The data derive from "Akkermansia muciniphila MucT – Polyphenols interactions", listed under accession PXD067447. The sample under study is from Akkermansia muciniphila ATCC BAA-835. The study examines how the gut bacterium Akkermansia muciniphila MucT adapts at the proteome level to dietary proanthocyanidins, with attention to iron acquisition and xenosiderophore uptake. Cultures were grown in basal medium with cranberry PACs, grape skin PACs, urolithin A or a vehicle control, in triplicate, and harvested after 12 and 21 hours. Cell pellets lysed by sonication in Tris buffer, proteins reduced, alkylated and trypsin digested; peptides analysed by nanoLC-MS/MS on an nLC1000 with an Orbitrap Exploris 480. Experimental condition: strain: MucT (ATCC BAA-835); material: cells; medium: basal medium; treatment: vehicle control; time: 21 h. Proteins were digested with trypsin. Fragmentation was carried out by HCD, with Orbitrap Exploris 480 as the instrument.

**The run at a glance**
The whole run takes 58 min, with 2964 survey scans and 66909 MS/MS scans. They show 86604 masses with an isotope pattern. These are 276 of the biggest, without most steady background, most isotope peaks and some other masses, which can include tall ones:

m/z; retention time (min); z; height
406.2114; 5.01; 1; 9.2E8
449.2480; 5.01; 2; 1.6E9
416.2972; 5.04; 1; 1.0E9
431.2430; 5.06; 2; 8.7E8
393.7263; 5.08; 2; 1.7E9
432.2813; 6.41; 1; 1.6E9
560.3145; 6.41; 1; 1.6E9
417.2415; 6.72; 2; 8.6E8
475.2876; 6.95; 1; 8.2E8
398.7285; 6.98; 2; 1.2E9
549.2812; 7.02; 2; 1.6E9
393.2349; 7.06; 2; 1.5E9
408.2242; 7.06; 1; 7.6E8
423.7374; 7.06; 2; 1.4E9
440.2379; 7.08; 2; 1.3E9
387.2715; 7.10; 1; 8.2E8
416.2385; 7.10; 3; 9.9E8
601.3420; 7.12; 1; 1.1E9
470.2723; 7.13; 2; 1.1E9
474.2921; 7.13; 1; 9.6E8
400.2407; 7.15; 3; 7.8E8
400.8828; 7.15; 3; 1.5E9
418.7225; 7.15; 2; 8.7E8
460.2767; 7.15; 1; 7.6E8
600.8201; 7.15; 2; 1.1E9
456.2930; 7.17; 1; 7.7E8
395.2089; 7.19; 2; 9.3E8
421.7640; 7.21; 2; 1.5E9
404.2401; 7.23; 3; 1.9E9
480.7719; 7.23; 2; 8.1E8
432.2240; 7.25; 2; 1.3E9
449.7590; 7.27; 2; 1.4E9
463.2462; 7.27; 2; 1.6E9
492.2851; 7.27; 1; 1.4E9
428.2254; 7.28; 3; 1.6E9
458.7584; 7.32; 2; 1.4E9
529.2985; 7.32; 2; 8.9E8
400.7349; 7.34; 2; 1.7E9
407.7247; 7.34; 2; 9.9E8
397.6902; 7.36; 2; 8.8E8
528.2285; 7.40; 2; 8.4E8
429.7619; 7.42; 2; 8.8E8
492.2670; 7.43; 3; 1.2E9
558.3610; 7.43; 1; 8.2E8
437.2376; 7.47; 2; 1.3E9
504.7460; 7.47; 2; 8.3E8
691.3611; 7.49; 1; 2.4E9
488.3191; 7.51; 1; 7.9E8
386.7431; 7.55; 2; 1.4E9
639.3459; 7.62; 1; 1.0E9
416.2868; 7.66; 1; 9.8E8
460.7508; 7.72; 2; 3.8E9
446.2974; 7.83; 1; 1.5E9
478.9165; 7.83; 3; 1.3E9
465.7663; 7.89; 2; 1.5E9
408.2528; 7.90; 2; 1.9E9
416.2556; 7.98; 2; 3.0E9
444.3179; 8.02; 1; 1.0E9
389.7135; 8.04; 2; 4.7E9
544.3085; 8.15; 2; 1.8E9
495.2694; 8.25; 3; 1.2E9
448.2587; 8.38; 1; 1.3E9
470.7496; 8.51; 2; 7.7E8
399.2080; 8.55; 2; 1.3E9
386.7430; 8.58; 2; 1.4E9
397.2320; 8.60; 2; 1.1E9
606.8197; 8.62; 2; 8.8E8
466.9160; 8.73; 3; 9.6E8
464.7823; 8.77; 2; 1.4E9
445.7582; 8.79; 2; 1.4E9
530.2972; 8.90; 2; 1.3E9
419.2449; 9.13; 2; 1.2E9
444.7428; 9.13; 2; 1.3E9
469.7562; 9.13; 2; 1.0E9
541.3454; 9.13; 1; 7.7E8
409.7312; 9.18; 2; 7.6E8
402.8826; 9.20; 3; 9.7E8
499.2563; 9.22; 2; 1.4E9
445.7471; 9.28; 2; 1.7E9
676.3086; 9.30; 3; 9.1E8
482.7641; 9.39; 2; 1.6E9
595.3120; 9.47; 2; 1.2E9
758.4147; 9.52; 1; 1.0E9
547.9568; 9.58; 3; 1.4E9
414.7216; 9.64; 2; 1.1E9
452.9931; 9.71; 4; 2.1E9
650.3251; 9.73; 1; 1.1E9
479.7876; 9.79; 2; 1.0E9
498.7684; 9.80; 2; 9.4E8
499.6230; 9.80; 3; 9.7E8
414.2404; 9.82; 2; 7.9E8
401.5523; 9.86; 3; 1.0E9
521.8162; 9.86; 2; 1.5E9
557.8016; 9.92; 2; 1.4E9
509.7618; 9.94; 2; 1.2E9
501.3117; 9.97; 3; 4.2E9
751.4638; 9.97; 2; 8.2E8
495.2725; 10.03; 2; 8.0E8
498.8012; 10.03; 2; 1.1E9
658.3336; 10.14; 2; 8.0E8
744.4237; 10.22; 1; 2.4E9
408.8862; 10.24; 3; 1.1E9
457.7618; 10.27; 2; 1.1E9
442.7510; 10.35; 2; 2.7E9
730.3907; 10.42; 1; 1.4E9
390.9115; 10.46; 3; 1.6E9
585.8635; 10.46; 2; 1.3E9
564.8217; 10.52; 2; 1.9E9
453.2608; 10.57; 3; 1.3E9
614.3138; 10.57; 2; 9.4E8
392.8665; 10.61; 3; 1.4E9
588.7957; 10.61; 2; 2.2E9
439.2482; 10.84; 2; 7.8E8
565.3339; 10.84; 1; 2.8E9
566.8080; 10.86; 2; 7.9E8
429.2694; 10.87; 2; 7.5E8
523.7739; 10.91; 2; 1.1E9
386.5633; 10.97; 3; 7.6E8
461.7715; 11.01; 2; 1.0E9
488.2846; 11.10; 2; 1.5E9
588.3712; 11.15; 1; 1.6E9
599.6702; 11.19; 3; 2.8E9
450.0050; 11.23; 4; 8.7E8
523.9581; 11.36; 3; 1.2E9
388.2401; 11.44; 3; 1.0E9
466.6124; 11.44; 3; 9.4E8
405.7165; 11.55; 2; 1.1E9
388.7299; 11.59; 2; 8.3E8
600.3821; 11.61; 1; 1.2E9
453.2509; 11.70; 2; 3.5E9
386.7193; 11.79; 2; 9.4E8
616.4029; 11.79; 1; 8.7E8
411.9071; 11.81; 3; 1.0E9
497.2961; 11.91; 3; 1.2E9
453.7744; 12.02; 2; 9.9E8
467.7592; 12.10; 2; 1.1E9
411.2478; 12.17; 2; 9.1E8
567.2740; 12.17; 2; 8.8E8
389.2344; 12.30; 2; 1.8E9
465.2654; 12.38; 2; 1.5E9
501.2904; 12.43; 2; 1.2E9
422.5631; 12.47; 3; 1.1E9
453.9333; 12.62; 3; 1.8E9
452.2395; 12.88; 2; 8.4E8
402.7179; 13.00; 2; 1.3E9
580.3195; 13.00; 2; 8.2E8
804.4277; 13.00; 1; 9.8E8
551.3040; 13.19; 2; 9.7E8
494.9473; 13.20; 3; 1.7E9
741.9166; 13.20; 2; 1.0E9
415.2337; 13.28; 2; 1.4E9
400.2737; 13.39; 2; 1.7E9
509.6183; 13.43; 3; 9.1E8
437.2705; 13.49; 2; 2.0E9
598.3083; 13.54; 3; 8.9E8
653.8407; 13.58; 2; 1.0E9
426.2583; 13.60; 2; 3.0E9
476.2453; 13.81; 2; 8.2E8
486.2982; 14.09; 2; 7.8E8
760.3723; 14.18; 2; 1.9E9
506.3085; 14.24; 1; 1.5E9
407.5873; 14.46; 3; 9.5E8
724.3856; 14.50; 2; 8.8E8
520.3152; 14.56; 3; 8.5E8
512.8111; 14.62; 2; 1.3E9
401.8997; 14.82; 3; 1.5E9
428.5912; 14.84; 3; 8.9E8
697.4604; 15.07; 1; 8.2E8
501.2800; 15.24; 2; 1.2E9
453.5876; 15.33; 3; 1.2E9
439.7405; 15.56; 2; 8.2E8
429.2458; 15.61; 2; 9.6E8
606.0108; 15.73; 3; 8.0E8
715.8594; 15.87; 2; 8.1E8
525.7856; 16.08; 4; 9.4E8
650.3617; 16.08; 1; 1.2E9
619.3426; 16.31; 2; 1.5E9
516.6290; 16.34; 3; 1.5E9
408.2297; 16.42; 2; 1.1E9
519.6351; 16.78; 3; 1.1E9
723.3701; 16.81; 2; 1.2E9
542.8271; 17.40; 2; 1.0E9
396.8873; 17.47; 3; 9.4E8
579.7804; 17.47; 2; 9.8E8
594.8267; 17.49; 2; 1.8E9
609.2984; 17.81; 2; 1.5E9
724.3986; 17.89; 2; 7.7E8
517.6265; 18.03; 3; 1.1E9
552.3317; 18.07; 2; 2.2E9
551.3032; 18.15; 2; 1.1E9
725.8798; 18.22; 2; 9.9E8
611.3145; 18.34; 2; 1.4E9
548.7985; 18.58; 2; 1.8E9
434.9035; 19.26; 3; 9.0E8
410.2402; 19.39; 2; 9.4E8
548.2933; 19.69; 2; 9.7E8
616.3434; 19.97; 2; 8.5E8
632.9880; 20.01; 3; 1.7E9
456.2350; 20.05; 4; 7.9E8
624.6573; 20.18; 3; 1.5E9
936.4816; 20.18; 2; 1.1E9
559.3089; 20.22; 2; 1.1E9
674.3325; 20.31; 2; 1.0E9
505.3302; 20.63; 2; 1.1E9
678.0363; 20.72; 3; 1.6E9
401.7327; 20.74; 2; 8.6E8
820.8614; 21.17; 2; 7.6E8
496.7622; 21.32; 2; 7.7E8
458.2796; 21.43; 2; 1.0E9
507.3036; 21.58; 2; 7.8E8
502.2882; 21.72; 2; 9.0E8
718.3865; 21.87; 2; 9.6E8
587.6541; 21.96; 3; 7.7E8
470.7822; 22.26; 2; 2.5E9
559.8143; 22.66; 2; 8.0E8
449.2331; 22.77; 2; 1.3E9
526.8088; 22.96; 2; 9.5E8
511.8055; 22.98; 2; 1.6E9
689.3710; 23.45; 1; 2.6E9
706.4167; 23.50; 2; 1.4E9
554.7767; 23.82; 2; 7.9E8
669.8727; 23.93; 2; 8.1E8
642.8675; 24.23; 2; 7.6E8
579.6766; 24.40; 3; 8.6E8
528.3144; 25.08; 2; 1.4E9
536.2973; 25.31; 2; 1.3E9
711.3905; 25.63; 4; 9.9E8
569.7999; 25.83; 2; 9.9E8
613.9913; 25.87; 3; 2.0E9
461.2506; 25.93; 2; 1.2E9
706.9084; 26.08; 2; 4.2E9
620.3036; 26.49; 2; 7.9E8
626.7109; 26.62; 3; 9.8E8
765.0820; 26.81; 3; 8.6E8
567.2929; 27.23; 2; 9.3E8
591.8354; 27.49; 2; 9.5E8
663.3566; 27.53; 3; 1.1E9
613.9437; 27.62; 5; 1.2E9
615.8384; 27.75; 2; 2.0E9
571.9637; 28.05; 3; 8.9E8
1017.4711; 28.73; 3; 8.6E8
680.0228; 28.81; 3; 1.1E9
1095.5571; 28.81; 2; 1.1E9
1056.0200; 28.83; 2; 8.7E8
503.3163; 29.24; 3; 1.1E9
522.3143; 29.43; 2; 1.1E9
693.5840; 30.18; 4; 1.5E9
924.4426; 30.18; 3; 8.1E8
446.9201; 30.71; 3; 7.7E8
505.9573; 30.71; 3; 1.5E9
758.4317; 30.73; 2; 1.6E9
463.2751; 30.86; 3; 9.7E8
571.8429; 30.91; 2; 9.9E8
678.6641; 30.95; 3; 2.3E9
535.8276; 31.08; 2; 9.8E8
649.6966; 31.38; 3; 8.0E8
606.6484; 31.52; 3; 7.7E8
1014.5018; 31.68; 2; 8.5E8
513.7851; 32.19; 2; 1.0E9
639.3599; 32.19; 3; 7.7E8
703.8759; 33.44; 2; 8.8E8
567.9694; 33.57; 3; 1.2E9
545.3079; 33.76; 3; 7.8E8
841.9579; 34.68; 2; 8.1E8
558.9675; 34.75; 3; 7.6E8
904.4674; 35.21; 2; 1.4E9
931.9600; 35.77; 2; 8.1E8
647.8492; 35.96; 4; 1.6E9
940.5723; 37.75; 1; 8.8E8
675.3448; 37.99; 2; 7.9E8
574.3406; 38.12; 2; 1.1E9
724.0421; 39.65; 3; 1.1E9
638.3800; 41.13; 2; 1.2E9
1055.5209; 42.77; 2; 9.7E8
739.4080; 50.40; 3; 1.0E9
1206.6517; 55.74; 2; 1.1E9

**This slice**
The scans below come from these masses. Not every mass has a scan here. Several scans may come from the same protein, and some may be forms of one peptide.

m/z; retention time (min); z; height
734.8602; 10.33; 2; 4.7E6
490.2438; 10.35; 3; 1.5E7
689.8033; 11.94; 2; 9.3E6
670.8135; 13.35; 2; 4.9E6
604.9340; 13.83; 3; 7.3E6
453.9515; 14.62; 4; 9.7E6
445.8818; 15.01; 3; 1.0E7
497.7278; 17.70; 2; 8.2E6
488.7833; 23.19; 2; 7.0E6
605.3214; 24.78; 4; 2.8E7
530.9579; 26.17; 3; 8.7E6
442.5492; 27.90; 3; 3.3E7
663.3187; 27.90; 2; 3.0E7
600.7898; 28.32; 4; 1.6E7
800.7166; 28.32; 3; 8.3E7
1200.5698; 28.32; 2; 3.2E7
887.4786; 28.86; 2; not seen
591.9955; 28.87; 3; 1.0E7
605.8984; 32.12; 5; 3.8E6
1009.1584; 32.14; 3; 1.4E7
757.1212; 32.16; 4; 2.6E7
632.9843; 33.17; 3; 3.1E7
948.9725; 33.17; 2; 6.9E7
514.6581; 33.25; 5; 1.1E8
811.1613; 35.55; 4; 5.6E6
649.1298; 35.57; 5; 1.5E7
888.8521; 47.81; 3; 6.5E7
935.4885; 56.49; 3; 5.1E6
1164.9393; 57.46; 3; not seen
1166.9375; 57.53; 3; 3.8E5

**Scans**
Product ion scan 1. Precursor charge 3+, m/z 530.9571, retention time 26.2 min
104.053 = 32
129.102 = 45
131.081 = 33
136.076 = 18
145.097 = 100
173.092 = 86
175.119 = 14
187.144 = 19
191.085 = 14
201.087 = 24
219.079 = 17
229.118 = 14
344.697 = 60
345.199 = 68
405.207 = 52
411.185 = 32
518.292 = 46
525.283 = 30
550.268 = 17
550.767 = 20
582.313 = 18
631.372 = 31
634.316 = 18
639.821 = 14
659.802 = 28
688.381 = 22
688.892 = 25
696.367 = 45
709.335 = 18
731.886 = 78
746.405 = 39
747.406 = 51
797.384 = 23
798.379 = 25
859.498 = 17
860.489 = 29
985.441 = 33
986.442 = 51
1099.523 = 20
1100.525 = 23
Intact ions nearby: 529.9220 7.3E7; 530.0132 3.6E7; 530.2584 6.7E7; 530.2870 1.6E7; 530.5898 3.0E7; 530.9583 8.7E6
Best match: KALDFLNREIRES (confidence 0.90)
Peak assignments: 525.283: p-NH3+++; 582.313: y(9)++; 639.821: y(10)++; 696.367: y(11)++; 731.886: y(12)++

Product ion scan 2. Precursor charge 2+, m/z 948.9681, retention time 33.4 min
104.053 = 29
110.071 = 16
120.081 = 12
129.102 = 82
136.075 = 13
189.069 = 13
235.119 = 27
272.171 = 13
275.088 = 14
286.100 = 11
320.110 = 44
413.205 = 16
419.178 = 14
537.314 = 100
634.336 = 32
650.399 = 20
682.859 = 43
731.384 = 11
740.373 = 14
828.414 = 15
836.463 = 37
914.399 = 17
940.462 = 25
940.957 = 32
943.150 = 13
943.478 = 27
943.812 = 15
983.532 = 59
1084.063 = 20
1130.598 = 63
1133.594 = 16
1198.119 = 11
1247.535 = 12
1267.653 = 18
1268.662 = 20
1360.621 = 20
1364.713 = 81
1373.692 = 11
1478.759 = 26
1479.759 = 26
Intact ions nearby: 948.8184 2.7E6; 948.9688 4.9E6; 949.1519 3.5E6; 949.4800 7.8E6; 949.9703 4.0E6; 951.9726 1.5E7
Best match: GMMVNPHFFGEIPPAPR (confidence 0.99)
Peak assignments: 104.053: immonium M; 110.071: immonium H; 120.081: immonium F; 189.069: b(2); 235.119: internal-PH; 272.171: y(2); 320.110: b(3); 419.178: b(4); 537.314: y(5); 634.336: y(11)++; 650.399: y(6); 682.859: y(12)++; 836.463: y(8); 914.399: b(8); 940.462: p-NH3++; 940.957: p-NH3++ isotope; 983.532: y(9); 1130.598: y(10); 1247.535: b(11); 1267.653: y(11); 1268.662: y(11) isotope; 1360.621: b(12); 1364.713: y(12); 1478.759: y(13); 1479.759: y(13) isotope

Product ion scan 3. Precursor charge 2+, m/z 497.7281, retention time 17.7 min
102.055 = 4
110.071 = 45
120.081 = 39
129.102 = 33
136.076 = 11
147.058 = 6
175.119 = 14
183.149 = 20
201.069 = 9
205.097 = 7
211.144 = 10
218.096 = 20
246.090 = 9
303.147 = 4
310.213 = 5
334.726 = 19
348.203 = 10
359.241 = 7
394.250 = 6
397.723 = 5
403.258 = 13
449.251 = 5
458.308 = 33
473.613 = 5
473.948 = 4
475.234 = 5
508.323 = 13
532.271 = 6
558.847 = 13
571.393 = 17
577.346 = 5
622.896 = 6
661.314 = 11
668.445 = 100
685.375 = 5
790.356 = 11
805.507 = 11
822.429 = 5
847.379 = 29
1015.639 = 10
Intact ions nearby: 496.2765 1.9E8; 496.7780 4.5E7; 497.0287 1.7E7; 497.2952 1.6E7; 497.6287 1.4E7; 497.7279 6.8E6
Best match: FGEEELDR (confidence 0.99)
Peak assignments: 102.055: immonium E; 120.081: immonium F; 175.119: y(1); 205.097: b(2); 532.271: y(4); 661.314: y(5); 790.356: y(6); 847.379: y(7)

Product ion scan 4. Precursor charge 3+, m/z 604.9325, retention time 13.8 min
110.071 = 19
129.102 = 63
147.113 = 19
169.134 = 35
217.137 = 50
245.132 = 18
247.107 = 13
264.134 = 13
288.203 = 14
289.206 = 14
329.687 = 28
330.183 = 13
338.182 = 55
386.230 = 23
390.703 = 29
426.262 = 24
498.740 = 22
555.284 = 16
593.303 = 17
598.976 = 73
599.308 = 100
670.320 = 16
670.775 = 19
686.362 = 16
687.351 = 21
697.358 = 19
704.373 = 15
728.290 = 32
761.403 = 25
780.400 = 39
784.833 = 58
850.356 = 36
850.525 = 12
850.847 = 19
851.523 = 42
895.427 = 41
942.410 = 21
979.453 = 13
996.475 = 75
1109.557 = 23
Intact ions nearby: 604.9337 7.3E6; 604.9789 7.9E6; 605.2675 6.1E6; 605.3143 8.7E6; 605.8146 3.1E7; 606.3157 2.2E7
Best match: IMIDC[+71.0371]SHGNSCKDYR (confidence 0.40)
Peak assignments: 110.071: immonium H; 217.137: a(2); 245.132: b(2); 338.182: y(2); 670.775: y(11)++; 728.290: y(12)++; 784.833: y(13)++; 850.356: y(14)++; 942.410: y(8)

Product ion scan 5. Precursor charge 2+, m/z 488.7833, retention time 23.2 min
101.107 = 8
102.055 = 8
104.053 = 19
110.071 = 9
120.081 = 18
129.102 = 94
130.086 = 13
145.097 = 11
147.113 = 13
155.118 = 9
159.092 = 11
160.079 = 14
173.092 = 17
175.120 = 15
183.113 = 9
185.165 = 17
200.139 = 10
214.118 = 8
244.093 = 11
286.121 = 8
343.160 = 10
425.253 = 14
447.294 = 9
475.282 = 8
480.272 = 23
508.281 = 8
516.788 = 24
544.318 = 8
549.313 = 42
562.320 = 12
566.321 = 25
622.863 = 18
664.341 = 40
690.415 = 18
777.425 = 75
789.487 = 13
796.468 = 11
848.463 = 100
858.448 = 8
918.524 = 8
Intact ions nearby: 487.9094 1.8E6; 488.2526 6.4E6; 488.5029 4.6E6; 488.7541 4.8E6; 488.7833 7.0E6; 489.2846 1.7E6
Best match: KALDFLNR (confidence 0.99)
Peak assignments: 101.107: a(1); 120.081: immonium F; 175.120: y(1); 183.113: b(2)-NH3; 200.139: b(2); 480.272: p-NH3++; 549.313: y(4); 664.341: y(5); 777.425: y(6); 848.463: y(7)
Likely also present: MTAEDSALVNEVKDKTAK, 4+, precursor 488.25. Ions: 147.113: y(1); 447.294: y(4); 562.320: y(5); 690.415: y(6); 789.487: y(7); 918.524: y(8)

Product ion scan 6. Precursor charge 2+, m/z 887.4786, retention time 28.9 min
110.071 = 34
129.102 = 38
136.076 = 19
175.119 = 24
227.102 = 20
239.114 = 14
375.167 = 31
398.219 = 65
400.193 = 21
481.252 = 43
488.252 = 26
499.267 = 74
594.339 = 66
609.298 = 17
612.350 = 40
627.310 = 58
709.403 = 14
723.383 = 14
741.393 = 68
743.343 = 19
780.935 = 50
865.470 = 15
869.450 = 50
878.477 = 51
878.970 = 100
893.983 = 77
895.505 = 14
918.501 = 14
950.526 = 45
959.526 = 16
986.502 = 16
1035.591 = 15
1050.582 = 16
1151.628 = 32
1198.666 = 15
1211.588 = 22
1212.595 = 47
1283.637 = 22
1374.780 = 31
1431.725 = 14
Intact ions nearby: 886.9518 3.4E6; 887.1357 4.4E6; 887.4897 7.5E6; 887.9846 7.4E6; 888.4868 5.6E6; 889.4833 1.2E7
Best match: NREPVFITVGSLSAQR (confidence 0.60) or VRGIPMAMINARMSAR (confidence 0.05)
Peak assignments (top candidate): 175.119: y(1); 400.193: b(3); 878.477: p-H2O++; 878.970: p-NH3++; 918.501: y(9); 1374.780: y(13)

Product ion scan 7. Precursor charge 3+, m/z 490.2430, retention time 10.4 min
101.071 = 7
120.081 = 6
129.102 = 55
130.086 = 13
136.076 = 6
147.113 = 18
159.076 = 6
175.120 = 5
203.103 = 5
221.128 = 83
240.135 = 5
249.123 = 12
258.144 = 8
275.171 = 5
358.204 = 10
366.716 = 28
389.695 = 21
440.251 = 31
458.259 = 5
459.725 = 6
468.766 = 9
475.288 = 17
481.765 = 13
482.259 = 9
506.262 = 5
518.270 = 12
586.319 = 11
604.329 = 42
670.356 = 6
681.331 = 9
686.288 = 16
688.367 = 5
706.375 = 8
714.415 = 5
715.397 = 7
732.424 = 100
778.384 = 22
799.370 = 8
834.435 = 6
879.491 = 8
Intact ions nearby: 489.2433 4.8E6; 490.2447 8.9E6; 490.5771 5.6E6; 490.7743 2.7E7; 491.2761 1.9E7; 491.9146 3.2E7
Best match: KNAENIISGHDDR (confidence 0.90)
Peak assignments: 175.120: y(1); 670.356: b(6); 686.288: y(6); 799.370: y(7)
Likely also present: TFKESLQK, 2+, precursor 490.78. Ions: 147.113: y(1); 249.123: b(2); 275.171: y(2); 475.288: y(4); 506.262: b(4); 604.329: y(5); 706.375: b(6); 732.424: y(6); 834.435: b(7); 879.491: y(7)

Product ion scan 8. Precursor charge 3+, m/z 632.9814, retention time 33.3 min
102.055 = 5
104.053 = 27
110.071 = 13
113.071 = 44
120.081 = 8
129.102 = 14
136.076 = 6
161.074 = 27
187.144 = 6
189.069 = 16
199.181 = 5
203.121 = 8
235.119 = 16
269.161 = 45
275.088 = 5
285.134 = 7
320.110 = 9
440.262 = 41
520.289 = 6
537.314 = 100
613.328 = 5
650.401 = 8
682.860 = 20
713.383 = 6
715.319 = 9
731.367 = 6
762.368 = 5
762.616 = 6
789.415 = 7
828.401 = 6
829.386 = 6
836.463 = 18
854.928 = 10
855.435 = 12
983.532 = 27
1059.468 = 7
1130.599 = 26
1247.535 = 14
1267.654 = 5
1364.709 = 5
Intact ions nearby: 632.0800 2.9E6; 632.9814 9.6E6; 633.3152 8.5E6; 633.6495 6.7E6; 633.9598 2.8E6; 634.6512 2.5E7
The same neutral mass as scan 2, at another charge and at about the same time. Shared peaks include that scan's y(5), y(6), y(8), y(9), y(10), y(11), y(12) and y(12)++.
Best match: GMMVNPHFFGEIPPAPR (confidence 0.99)
Peak assignments: 102.055: immonium E; 104.053: immonium M; 110.071: immonium H; 120.081: immonium F; 161.074: a(2); 189.069: b(2); 235.119: internal-PH; 269.161: y(5)++; 285.134: internal-HF; 320.110: b(3); 440.262: y(4); 520.289: y(5)-NH3; 537.314: y(5); 650.401: y(6); 682.860: y(12)++; 715.319: internal-PHFFGE; 731.367: y(13)-NH3++; 789.415: y(14)++; 836.463: y(8); 854.928: y(15)++; 855.435: y(15)++ isotope; 983.532: y(9); 1130.599: y(10); 1247.535: b(11); 1267.654: y(11); 1364.709: y(12)

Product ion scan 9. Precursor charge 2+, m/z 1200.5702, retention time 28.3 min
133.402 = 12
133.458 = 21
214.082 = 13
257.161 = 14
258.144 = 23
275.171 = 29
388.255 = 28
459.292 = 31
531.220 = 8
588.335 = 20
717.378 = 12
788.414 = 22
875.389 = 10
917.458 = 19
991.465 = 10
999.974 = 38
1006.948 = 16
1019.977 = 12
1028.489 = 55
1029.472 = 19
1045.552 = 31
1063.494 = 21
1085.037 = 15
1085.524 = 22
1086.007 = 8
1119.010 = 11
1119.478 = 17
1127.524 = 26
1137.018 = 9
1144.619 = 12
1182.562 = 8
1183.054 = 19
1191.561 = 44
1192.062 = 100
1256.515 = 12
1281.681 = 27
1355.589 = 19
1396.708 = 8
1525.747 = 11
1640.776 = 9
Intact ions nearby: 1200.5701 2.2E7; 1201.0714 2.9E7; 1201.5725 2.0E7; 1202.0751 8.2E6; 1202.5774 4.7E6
Best match: GSSLGPNFDEDHVKEAEEALQK (confidence 0.99)
Peak assignments: 214.082: b(3)-H2O; 257.161: y(2)-H2O; 258.144: y(2)-NH3; 275.171: y(2); 388.255: y(3); 459.292: y(4); 588.335: y(5); 717.378: y(6); 788.414: y(7); 875.389: b(9); 917.458: y(8); 991.465: y(17)-NH3++; 999.974: y(17)++; 1006.948: b(19)++; 1019.977: y(18)-NH3++; 1028.489: y(18)++; 1045.552: y(9); 1063.494: b(20)++; 1085.037: y(19)++; 1119.010: b(21)-NH3++; 1127.524: b(21)++; 1144.619: y(10); 1191.561: p-H2O++; 1192.062: p-NH3++; 1256.515: b(12); 1281.681: y(11); 1355.589: b(13); 1396.708: y(12); 1525.747: y(13); 1640.776: y(14)

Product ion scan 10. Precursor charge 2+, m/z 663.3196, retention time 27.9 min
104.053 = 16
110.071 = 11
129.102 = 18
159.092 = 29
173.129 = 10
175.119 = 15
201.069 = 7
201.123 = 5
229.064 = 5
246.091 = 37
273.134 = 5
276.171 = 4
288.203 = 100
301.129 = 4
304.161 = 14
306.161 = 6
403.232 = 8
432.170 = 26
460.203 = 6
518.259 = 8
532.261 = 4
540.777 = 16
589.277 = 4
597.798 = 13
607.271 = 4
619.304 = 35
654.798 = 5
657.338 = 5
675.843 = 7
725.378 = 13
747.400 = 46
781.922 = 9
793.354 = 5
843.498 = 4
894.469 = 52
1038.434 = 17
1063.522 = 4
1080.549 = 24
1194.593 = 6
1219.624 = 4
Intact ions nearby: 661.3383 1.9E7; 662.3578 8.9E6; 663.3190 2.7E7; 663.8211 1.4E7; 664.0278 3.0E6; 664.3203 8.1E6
Best match: MNWFKTDDIR (confidence 0.99)
Peak assignments: 104.053: immonium M; 159.092: immonium W; 175.119: y(1); 229.064: b(2)-NH3; 246.091: b(2); 273.134: internal-NW-CO; 276.171: internal-FK; 288.203: y(2); 301.129: internal-NW; 403.232: y(3); 432.170: b(3); 460.203: internal-KTDD; 518.259: y(4); 532.261: y(8)-NH3++; 540.777: y(8)++; 597.798: y(9)++; 619.304: y(5); 747.400: y(6); 894.469: y(7); 1038.434: b(8); 1063.522: y(8)-NH3; 1080.549: y(8); 1194.593: y(9)

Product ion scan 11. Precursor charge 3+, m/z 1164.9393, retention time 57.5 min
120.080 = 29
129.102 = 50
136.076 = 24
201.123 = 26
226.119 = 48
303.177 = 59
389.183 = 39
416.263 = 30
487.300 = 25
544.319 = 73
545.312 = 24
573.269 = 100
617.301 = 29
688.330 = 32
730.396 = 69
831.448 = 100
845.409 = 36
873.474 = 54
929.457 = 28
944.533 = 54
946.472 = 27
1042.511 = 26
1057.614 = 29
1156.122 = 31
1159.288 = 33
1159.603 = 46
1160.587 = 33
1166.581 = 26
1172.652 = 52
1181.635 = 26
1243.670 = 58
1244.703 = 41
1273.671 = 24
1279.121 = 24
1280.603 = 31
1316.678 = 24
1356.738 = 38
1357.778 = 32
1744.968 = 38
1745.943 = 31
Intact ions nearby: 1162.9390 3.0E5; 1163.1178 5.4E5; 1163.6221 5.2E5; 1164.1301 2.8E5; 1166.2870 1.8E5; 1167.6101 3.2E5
Best match: LGDM[+15.9949]GVPAATEFLDTITPQYIADLITWGAIGAR (confidence 0.85)
Peak assignments: 120.080: immonium F; 136.076: immonium Y; 226.119: internal-PQ; 303.177: y(3); 389.183: internal-PQY; 416.263: y(4); 487.300: y(5); 544.319: y(6); 688.330: internal-PQYIAD; 730.396: y(7); 831.448: y(8); 929.457: b(10); 944.533: y(9); 1057.614: y(10); 1172.652: y(11); 1243.670: y(12); 1273.671: y(23)-H2O++; 1356.738: y(13); 1744.968: y(16)

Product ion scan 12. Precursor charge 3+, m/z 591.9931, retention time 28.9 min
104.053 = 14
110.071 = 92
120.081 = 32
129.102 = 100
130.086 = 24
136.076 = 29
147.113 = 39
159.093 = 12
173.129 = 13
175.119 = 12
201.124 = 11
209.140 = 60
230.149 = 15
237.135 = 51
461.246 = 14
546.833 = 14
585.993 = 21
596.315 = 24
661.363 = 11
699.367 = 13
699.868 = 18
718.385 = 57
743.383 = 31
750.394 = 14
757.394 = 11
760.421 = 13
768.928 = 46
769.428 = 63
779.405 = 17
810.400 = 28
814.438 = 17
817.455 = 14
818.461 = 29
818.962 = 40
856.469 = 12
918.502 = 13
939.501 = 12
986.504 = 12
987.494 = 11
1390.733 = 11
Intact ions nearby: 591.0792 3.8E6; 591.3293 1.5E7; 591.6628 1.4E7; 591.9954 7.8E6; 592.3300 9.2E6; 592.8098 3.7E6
Best match: NREPVFITVGSLSAQR (confidence 0.99)
Peak assignments: 120.081: immonium F; 175.119: y(1); 461.246: y(4); 585.993: p-H2O+++; 596.315: b(5); 661.363: y(6); 718.385: y(7); 743.383: b(6); 817.455: y(8); 856.469: b(7); 918.502: y(9); 939.501: b(8)-H2O

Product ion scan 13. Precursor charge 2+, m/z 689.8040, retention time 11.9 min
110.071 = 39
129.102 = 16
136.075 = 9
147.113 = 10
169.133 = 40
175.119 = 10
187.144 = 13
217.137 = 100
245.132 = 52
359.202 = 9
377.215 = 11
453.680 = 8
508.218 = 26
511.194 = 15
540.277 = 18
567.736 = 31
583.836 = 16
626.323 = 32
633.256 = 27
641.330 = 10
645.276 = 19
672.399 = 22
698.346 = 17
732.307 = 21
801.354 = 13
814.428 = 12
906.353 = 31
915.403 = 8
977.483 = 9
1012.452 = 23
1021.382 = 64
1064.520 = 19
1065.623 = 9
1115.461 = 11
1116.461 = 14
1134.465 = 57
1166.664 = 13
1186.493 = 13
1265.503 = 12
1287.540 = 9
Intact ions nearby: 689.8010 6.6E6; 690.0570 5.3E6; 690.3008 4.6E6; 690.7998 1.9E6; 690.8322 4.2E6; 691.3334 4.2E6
Best match: IMIDC[+71.0371]SHGNSCK (confidence 0.90)
Peak assignments: 110.071: immonium H; 129.102: y(1)-H2O; 147.113: y(1); 217.137: a(2); 245.132: b(2); 453.680: y(8)++; 508.218: y(5); 511.194: y(9)++; 567.736: y(10)++; 633.256: y(11)++; 645.276: y(6); 732.307: y(7); 906.353: y(8); 1021.382: y(9); 1116.461: y(10)-H2O; 1134.465: y(10); 1265.503: y(11)

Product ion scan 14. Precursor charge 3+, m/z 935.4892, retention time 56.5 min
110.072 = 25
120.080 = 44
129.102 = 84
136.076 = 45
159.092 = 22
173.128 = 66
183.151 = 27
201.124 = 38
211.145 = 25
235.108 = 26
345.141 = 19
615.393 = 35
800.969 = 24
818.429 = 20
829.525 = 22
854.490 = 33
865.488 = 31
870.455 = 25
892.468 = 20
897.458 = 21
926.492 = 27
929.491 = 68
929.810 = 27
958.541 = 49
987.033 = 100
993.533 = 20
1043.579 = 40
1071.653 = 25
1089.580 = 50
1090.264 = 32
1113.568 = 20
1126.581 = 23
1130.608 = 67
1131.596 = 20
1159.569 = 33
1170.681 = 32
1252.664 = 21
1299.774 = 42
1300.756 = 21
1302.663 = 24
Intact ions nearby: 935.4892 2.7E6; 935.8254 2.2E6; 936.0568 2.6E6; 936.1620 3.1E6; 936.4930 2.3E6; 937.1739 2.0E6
Best match: SITDQC[+71.0371]IGWETTVEVLETLAAAVRK (confidence 0.40)
Peak assignments: 129.102: y(1)-H2O; 159.092: immonium W; 173.128: a(2); 201.124: b(2); 345.141: internal-TDQ; 615.393: y(6); 800.969: y(15)++; 829.525: y(8); 865.488: y(16)++; 929.491: p-H2O+++; 929.810: p-NH3+++; 958.541: y(17)++; 987.033: y(18)++; 1043.579: y(19)++; 1071.653: y(10); 1130.608: y(20)++; 1299.774: y(12); 1302.663: y(23)++

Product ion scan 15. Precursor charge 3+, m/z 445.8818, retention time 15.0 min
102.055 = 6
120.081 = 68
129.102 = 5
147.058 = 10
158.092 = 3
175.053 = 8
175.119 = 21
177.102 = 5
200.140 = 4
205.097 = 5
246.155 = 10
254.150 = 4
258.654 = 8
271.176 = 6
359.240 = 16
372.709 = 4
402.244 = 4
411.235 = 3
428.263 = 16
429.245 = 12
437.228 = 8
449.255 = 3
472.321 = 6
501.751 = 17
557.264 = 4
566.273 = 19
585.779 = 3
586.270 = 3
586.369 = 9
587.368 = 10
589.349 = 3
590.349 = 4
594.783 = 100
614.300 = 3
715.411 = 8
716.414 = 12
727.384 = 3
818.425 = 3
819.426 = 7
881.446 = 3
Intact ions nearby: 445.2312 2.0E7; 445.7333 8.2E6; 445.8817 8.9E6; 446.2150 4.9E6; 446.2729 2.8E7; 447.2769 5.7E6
Best match: FGEEELDRQGR (confidence 0.99)
Peak assignments: 102.055: immonium E; 120.081: immonium F; 158.092: y(1)-NH3; 175.119: y(1); 177.102: a(2); 205.097: b(2); 258.654: y(4)++; 372.709: y(6)++; 437.228: y(7)++; 501.751: y(8)++; 557.264: y(9)-H2O++; 566.273: y(9)++; 585.779: y(10)-H2O++; 586.270: y(10)-NH3++; 594.783: y(10)++; 614.300: y(5)-NH3; 727.384: y(6)-NH3
Likely also present: ACENIIAR, 2+, precursor 445.23. Ions: 175.053: b(2); 246.155: y(2); 359.240: y(3); 472.321: y(4); 586.369: y(5); 715.411: y(6)

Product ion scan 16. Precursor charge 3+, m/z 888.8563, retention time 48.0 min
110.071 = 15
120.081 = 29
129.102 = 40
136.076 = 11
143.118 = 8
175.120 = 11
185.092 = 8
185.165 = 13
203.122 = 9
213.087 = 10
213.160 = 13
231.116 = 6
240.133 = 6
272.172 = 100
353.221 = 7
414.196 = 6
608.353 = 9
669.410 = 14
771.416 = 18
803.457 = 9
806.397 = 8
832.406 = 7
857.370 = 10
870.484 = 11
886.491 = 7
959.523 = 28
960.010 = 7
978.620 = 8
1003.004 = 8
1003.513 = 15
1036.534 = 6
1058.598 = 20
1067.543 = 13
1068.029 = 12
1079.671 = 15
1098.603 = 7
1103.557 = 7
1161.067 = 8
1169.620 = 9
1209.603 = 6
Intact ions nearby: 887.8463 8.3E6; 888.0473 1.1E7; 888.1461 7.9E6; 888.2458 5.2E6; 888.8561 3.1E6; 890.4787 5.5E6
Best match: not identified

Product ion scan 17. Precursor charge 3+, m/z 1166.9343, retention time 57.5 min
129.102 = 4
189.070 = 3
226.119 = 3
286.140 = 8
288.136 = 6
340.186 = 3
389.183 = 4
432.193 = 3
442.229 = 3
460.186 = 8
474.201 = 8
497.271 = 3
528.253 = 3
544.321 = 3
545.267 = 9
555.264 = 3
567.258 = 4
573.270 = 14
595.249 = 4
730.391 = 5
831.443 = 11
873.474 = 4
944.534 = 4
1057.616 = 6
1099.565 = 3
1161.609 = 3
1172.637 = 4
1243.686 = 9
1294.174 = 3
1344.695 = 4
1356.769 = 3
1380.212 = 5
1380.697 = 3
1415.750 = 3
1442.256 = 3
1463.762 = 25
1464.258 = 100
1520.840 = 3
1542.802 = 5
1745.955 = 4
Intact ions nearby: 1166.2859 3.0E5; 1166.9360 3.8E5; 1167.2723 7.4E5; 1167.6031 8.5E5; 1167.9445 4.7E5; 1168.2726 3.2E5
Best match: LGDMGVPAATEFLDTITPQYIADLITWGAIGAR and a sodium ion in place of a proton (+21.982 Da), position not fixed by the fragments (confidence 0.40)
Peak assignments: 286.140: b(3); 288.136: internal-MGV; 389.183: internal-PQY; 474.201: b(5); 544.321: y(6); 555.264: b(6)-H2O; 573.270: b(6); 730.391: y(7); 831.443: y(8); 944.534: y(9); 1057.616: y(10); 1172.637: y(11); 1243.686: y(12); 1356.769: y(13); 1463.762: y(27)++

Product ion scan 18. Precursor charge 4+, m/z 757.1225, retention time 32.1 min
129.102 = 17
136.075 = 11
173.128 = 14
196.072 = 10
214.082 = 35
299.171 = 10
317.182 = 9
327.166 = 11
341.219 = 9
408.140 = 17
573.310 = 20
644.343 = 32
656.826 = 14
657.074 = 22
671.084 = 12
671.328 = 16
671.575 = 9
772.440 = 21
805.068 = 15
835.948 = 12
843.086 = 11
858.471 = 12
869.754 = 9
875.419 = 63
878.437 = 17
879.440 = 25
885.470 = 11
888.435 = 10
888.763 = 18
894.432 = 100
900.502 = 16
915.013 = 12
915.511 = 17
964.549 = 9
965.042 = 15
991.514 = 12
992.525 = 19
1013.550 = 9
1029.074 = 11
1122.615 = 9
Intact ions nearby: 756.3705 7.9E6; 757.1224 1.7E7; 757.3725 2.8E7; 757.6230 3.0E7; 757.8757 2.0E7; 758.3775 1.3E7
Best match: GSSLGPNFDEDHVKEAEEALQKAGINNR (confidence 0.90)
Peak assignments: 214.082: b(3)-H2O; 327.166: b(4)-H2O; 573.310: y(5); 644.343: y(6); 772.440: y(7); 805.068: y(21)+++; 835.948: y(15)++; 843.086: y(22)+++; 875.419: y(23)+++; 885.470: y(16)++; 894.432: y(24)+++; 900.502: y(8)

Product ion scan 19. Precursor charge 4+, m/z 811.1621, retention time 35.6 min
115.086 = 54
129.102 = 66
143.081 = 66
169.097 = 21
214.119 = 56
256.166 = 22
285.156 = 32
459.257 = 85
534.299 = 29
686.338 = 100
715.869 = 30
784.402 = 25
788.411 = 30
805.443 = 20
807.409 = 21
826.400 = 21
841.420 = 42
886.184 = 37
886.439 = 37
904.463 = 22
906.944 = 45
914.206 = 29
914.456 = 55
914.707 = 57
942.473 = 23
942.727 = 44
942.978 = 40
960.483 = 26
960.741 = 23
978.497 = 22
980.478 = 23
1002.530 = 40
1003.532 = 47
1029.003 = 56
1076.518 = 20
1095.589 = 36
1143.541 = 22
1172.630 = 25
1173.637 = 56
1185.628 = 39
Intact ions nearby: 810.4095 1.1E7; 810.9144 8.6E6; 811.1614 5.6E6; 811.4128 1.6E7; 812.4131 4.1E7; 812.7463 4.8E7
Best match: TTVGWKGLINDPFMNHTFDINRGLHMAR (confidence 0.90)
Peak assignments: 534.299: y(9)++; 686.338: y(17)+++; 715.869: y(12)++; 784.402: y(13)++; 841.420: y(14)++; 906.944: y(15)++; 980.478: y(16)++; 1029.003: y(17)++; 1143.541: y(19)++; 1185.628: b(11)

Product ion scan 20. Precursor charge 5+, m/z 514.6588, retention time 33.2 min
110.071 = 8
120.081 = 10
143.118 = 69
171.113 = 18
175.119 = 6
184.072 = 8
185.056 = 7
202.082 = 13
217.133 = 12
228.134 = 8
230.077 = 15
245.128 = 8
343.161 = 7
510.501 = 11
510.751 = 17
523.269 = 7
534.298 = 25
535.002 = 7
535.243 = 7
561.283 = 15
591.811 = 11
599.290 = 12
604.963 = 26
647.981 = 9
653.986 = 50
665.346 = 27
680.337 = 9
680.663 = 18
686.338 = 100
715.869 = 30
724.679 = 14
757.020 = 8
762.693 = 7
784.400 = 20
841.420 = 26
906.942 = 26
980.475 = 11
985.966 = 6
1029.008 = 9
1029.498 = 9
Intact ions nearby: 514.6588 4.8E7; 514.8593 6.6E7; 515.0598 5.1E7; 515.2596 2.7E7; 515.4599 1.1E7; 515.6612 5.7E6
Against scan 19, the neutral mass is about 672.36 Da lighter. Recurring here: scan 19's y(9)++, y(12)++, y(13)++, y(14)++, y(15)++, y(16)++, y(17)++ and y(17)+++.
Best match: GLINDPFMNHTFDINRGLHMAR (confidence 0.99)
Peak assignments: 110.071: immonium H; 120.081: immonium F; 143.118: a(2); 171.113: b(2); 175.119: y(1); 202.082: internal-ND-CO; 217.133: internal-PF-CO; 228.134: internal-IN; 230.077: internal-ND; 245.128: internal-PF; 343.161: internal-IND; 523.269: y(13)+++; 534.298: y(9)++; 561.283: y(14)+++; 591.811: y(10)++; 604.963: y(15)+++; 653.986: y(16)+++; 665.346: y(11)++; 686.338: y(17)+++; 715.869: y(12)++; 724.679: y(18)+++; 762.693: y(19)+++; 784.400: y(13)++; 841.420: y(14)++; 906.942: y(15)++; 980.475: y(16)++; 1029.008: y(17)++

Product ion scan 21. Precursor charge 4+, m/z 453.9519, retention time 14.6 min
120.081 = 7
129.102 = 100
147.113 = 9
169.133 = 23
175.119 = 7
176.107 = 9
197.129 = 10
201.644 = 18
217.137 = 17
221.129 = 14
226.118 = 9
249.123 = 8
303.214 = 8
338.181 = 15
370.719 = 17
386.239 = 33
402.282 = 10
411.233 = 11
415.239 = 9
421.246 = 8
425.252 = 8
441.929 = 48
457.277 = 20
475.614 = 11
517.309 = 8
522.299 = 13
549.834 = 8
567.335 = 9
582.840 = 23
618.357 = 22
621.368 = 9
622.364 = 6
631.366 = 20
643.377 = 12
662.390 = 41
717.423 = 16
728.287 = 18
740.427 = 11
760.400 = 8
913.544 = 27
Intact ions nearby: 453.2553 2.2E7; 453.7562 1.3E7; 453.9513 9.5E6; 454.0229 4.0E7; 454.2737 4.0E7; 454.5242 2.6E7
Best match: IMIDCSHGNSC[+71.0371]KDYR (confidence 0.35)
Peak assignments: 175.119: y(1); 217.137: a(2); 338.181: y(2); 728.287: y(12)++

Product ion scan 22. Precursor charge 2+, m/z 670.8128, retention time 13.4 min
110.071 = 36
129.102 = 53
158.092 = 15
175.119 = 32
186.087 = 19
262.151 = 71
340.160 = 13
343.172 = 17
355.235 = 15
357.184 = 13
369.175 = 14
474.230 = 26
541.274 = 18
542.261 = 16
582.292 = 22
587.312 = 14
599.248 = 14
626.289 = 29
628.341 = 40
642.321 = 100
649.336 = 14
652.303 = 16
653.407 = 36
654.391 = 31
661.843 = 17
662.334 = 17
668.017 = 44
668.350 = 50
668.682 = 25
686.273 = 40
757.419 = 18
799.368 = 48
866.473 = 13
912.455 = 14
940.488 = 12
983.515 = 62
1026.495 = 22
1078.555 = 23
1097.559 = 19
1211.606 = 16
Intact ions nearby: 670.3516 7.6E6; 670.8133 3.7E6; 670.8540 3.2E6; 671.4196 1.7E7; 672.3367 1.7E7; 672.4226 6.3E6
Compared with scan 7, the neutral mass is about 128.10 Da lighter. Shared peaks include scan 7's y(1) and y(7). Moved by the same mass: scan 7's b(6) to 542.261 (b(5) here).
Best match: NAENIISGHDDR (confidence 0.99)
Peak assignments: 110.071: immonium H; 158.092: a(2); 175.119: y(1); 186.087: b(2); 542.261: b(5); 599.248: y(5); 799.368: y(7); 912.455: y(8); 1026.495: y(9)
Likely also present: KNNPEAVIPDSR, 2+, precursor 670.35. Ions: 262.151: y(2); 474.230: y(4); 587.312: y(5); 757.419: y(7); 866.473: b(8); 983.515: y(9); 1078.555: b(10); 1097.559: y(10); 1211.606: y(11)

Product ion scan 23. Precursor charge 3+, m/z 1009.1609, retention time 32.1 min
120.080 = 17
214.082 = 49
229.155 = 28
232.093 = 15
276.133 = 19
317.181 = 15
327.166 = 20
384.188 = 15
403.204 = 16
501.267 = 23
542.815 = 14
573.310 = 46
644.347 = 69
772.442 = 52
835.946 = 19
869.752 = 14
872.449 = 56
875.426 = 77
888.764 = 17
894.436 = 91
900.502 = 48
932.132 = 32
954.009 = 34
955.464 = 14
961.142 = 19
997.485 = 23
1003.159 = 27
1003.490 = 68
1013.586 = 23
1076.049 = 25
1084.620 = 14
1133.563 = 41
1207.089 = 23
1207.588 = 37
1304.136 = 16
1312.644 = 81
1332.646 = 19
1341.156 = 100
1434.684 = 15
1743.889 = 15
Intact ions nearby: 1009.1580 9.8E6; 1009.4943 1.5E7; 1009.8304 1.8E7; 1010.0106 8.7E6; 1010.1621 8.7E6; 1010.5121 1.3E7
Same neutral mass as scan 18, in a different charge state and at about the same time. The peaks in common include that scan's y(5), y(6), y(7), y(8) and y(15)++.
Best match: GSSLGPNFDEDHVKEAEEALQKAGINNR (confidence 0.99)
Peak assignments: 120.080: immonium F; 214.082: b(3)-H2O; 232.093: b(3); 327.166: b(4)-H2O; 384.188: b(5)-H2O; 403.204: y(3); 542.815: y(10)++; 573.310: y(5); 644.347: y(6); 772.442: y(7); 835.946: y(15)++; 900.502: y(8); 932.132: y(25)+++; 954.009: y(17)++; 961.142: y(26)+++; 1003.159: p-H2O+++; 1003.490: p-NH3+++; 1013.586: y(9); 1076.049: y(19)++; 1084.620: y(10); 1133.563: y(20)++; 1207.089: y(21)++; 1207.588: y(21)++ isotope; 1304.136: y(23)-NH3++; 1312.644: y(23)++; 1332.646: y(24)-NH3++; 1341.156: y(24)++

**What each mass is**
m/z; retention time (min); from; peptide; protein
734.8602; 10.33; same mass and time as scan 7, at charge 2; KNAENIISGHDDR; Phospho-2-dehydro-3-deoxyheptonate aldolase (B2UQ45)
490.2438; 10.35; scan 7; KNAENIISGHDDR; Phospho-2-dehydro-3-deoxyheptonate aldolase (B2UQ45)
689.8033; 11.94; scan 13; IMIDC[+71.0371]SHGNSCK; Phospho-2-dehydro-3-deoxyheptonate aldolase (B2UQ45)
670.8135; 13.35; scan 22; NAENIISGHDDR; Phospho-2-dehydro-3-deoxyheptonate aldolase (B2UQ45)
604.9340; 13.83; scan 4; IMIDC[+71.0371]SHGNSCKDYR (only a guess); Phospho-2-dehydro-3-deoxyheptonate aldolase (B2UQ45), if the peptide is right
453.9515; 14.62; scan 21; IMIDCSHGNSC[+71.0371]KDYR (only a guess); Phospho-2-dehydro-3-deoxyheptonate aldolase (B2UQ45), if the peptide is right
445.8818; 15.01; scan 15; FGEEELDRQGR; Glycosyltransferase (B2UQP1)
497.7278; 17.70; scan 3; FGEEELDR; Glycosyltransferase (B2UQP1)
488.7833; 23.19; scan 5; KALDFLNR; Uncharacterized protein (B2UMB8)
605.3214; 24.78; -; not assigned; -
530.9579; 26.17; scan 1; KALDFLNREIRES; Uncharacterized protein (B2UMB8)
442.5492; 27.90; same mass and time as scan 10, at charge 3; MNWFKTDDIR; Phospho-2-dehydro-3-deoxyheptonate aldolase (B2UQ45)
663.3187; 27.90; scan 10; MNWFKTDDIR; Phospho-2-dehydro-3-deoxyheptonate aldolase (B2UQ45)
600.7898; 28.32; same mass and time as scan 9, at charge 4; GSSLGPNFDEDHVKEAEEALQK; Phospho-2-dehydro-3-deoxyheptonate aldolase (B2UQ45)
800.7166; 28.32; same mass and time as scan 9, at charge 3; GSSLGPNFDEDHVKEAEEALQK; Phospho-2-dehydro-3-deoxyheptonate aldolase (B2UQ45)
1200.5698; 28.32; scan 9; GSSLGPNFDEDHVKEAEEALQK; Phospho-2-dehydro-3-deoxyheptonate aldolase (B2UQ45)
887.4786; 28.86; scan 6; NREPVFITVGSLSAQR (uncertain); Glycosyltransferase (B2UQP1), if the peptide is right
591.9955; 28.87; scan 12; NREPVFITVGSLSAQR; Glycosyltransferase (B2UQP1)
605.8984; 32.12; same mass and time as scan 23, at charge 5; GSSLGPNFDEDHVKEAEEALQKAGINNR; Phospho-2-dehydro-3-deoxyheptonate aldolase (B2UQ45)
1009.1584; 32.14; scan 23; GSSLGPNFDEDHVKEAEEALQKAGINNR; Phospho-2-dehydro-3-deoxyheptonate aldolase (B2UQ45)
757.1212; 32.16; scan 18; GSSLGPNFDEDHVKEAEEALQKAGINNR; Phospho-2-dehydro-3-deoxyheptonate aldolase (B2UQ45)
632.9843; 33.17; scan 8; GMMVNPHFFGEIPPAPR; Glycosyltransferase (B2UQP1)
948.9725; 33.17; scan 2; GMMVNPHFFGEIPPAPR; Glycosyltransferase (B2UQP1)
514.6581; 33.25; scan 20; GLINDPFMNHTFDINRGLHMAR; Phospho-2-dehydro-3-deoxyheptonate aldolase (B2UQ45)
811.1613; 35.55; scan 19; TTVGWKGLINDPFMNHTFDINRGLHMAR; Phospho-2-dehydro-3-deoxyheptonate aldolase (B2UQ45)
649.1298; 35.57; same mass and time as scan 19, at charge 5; TTVGWKGLINDPFMNHTFDINRGLHMAR; Phospho-2-dehydro-3-deoxyheptonate aldolase (B2UQ45)
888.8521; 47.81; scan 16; not assigned; -
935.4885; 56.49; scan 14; SITDQC[+71.0371]IGWETTVEVLETLAAAVRK (only a guess); Phospho-2-dehydro-3-deoxyheptonate aldolase (B2UQ45), if the peptide is right
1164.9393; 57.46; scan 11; LGDM[+15.9949]GVPAATEFLDTITPQYIADLITWGAIGAR; Phospho-2-dehydro-3-deoxyheptonate aldolase (B2UQ45)
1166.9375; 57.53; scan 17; LGDMGVPAATEFLDTITPQYIADLITWGAIGAR plus a sodium ion in place of a proton (+21.982 Da), site not determined (only a guess); Phospho-2-dehydro-3-deoxyheptonate aldolase (B2UQ45), if the peptide is right

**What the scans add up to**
- Scans 1 and 5: 2 peptides of Uncharacterized protein (Amuc_0224, B2UMB8). These scans cover residues 181-193 of its 193 residues.
- Scans 2, 3, 8, 12 and 15: 4 peptides of Glycosyltransferase (Amuc_0944, B2UQP1). These scans cover residues 172-182 and 192-224 of its 399 residues. Scan 6 may belong here too.
- Scans 7, 9, 10, 11, 13, 18, 19, 20, 22 and 23: 9 peptides of Phospho-2-dehydro-3-deoxyheptonate aldolase (Amuc_0744, B2UQ45). These scans cover residues 1-10, 42-54, 101-128, 134-166 and 236-275 of its 355 residues. Scans 4, 14, 17 and 21 may belong here too.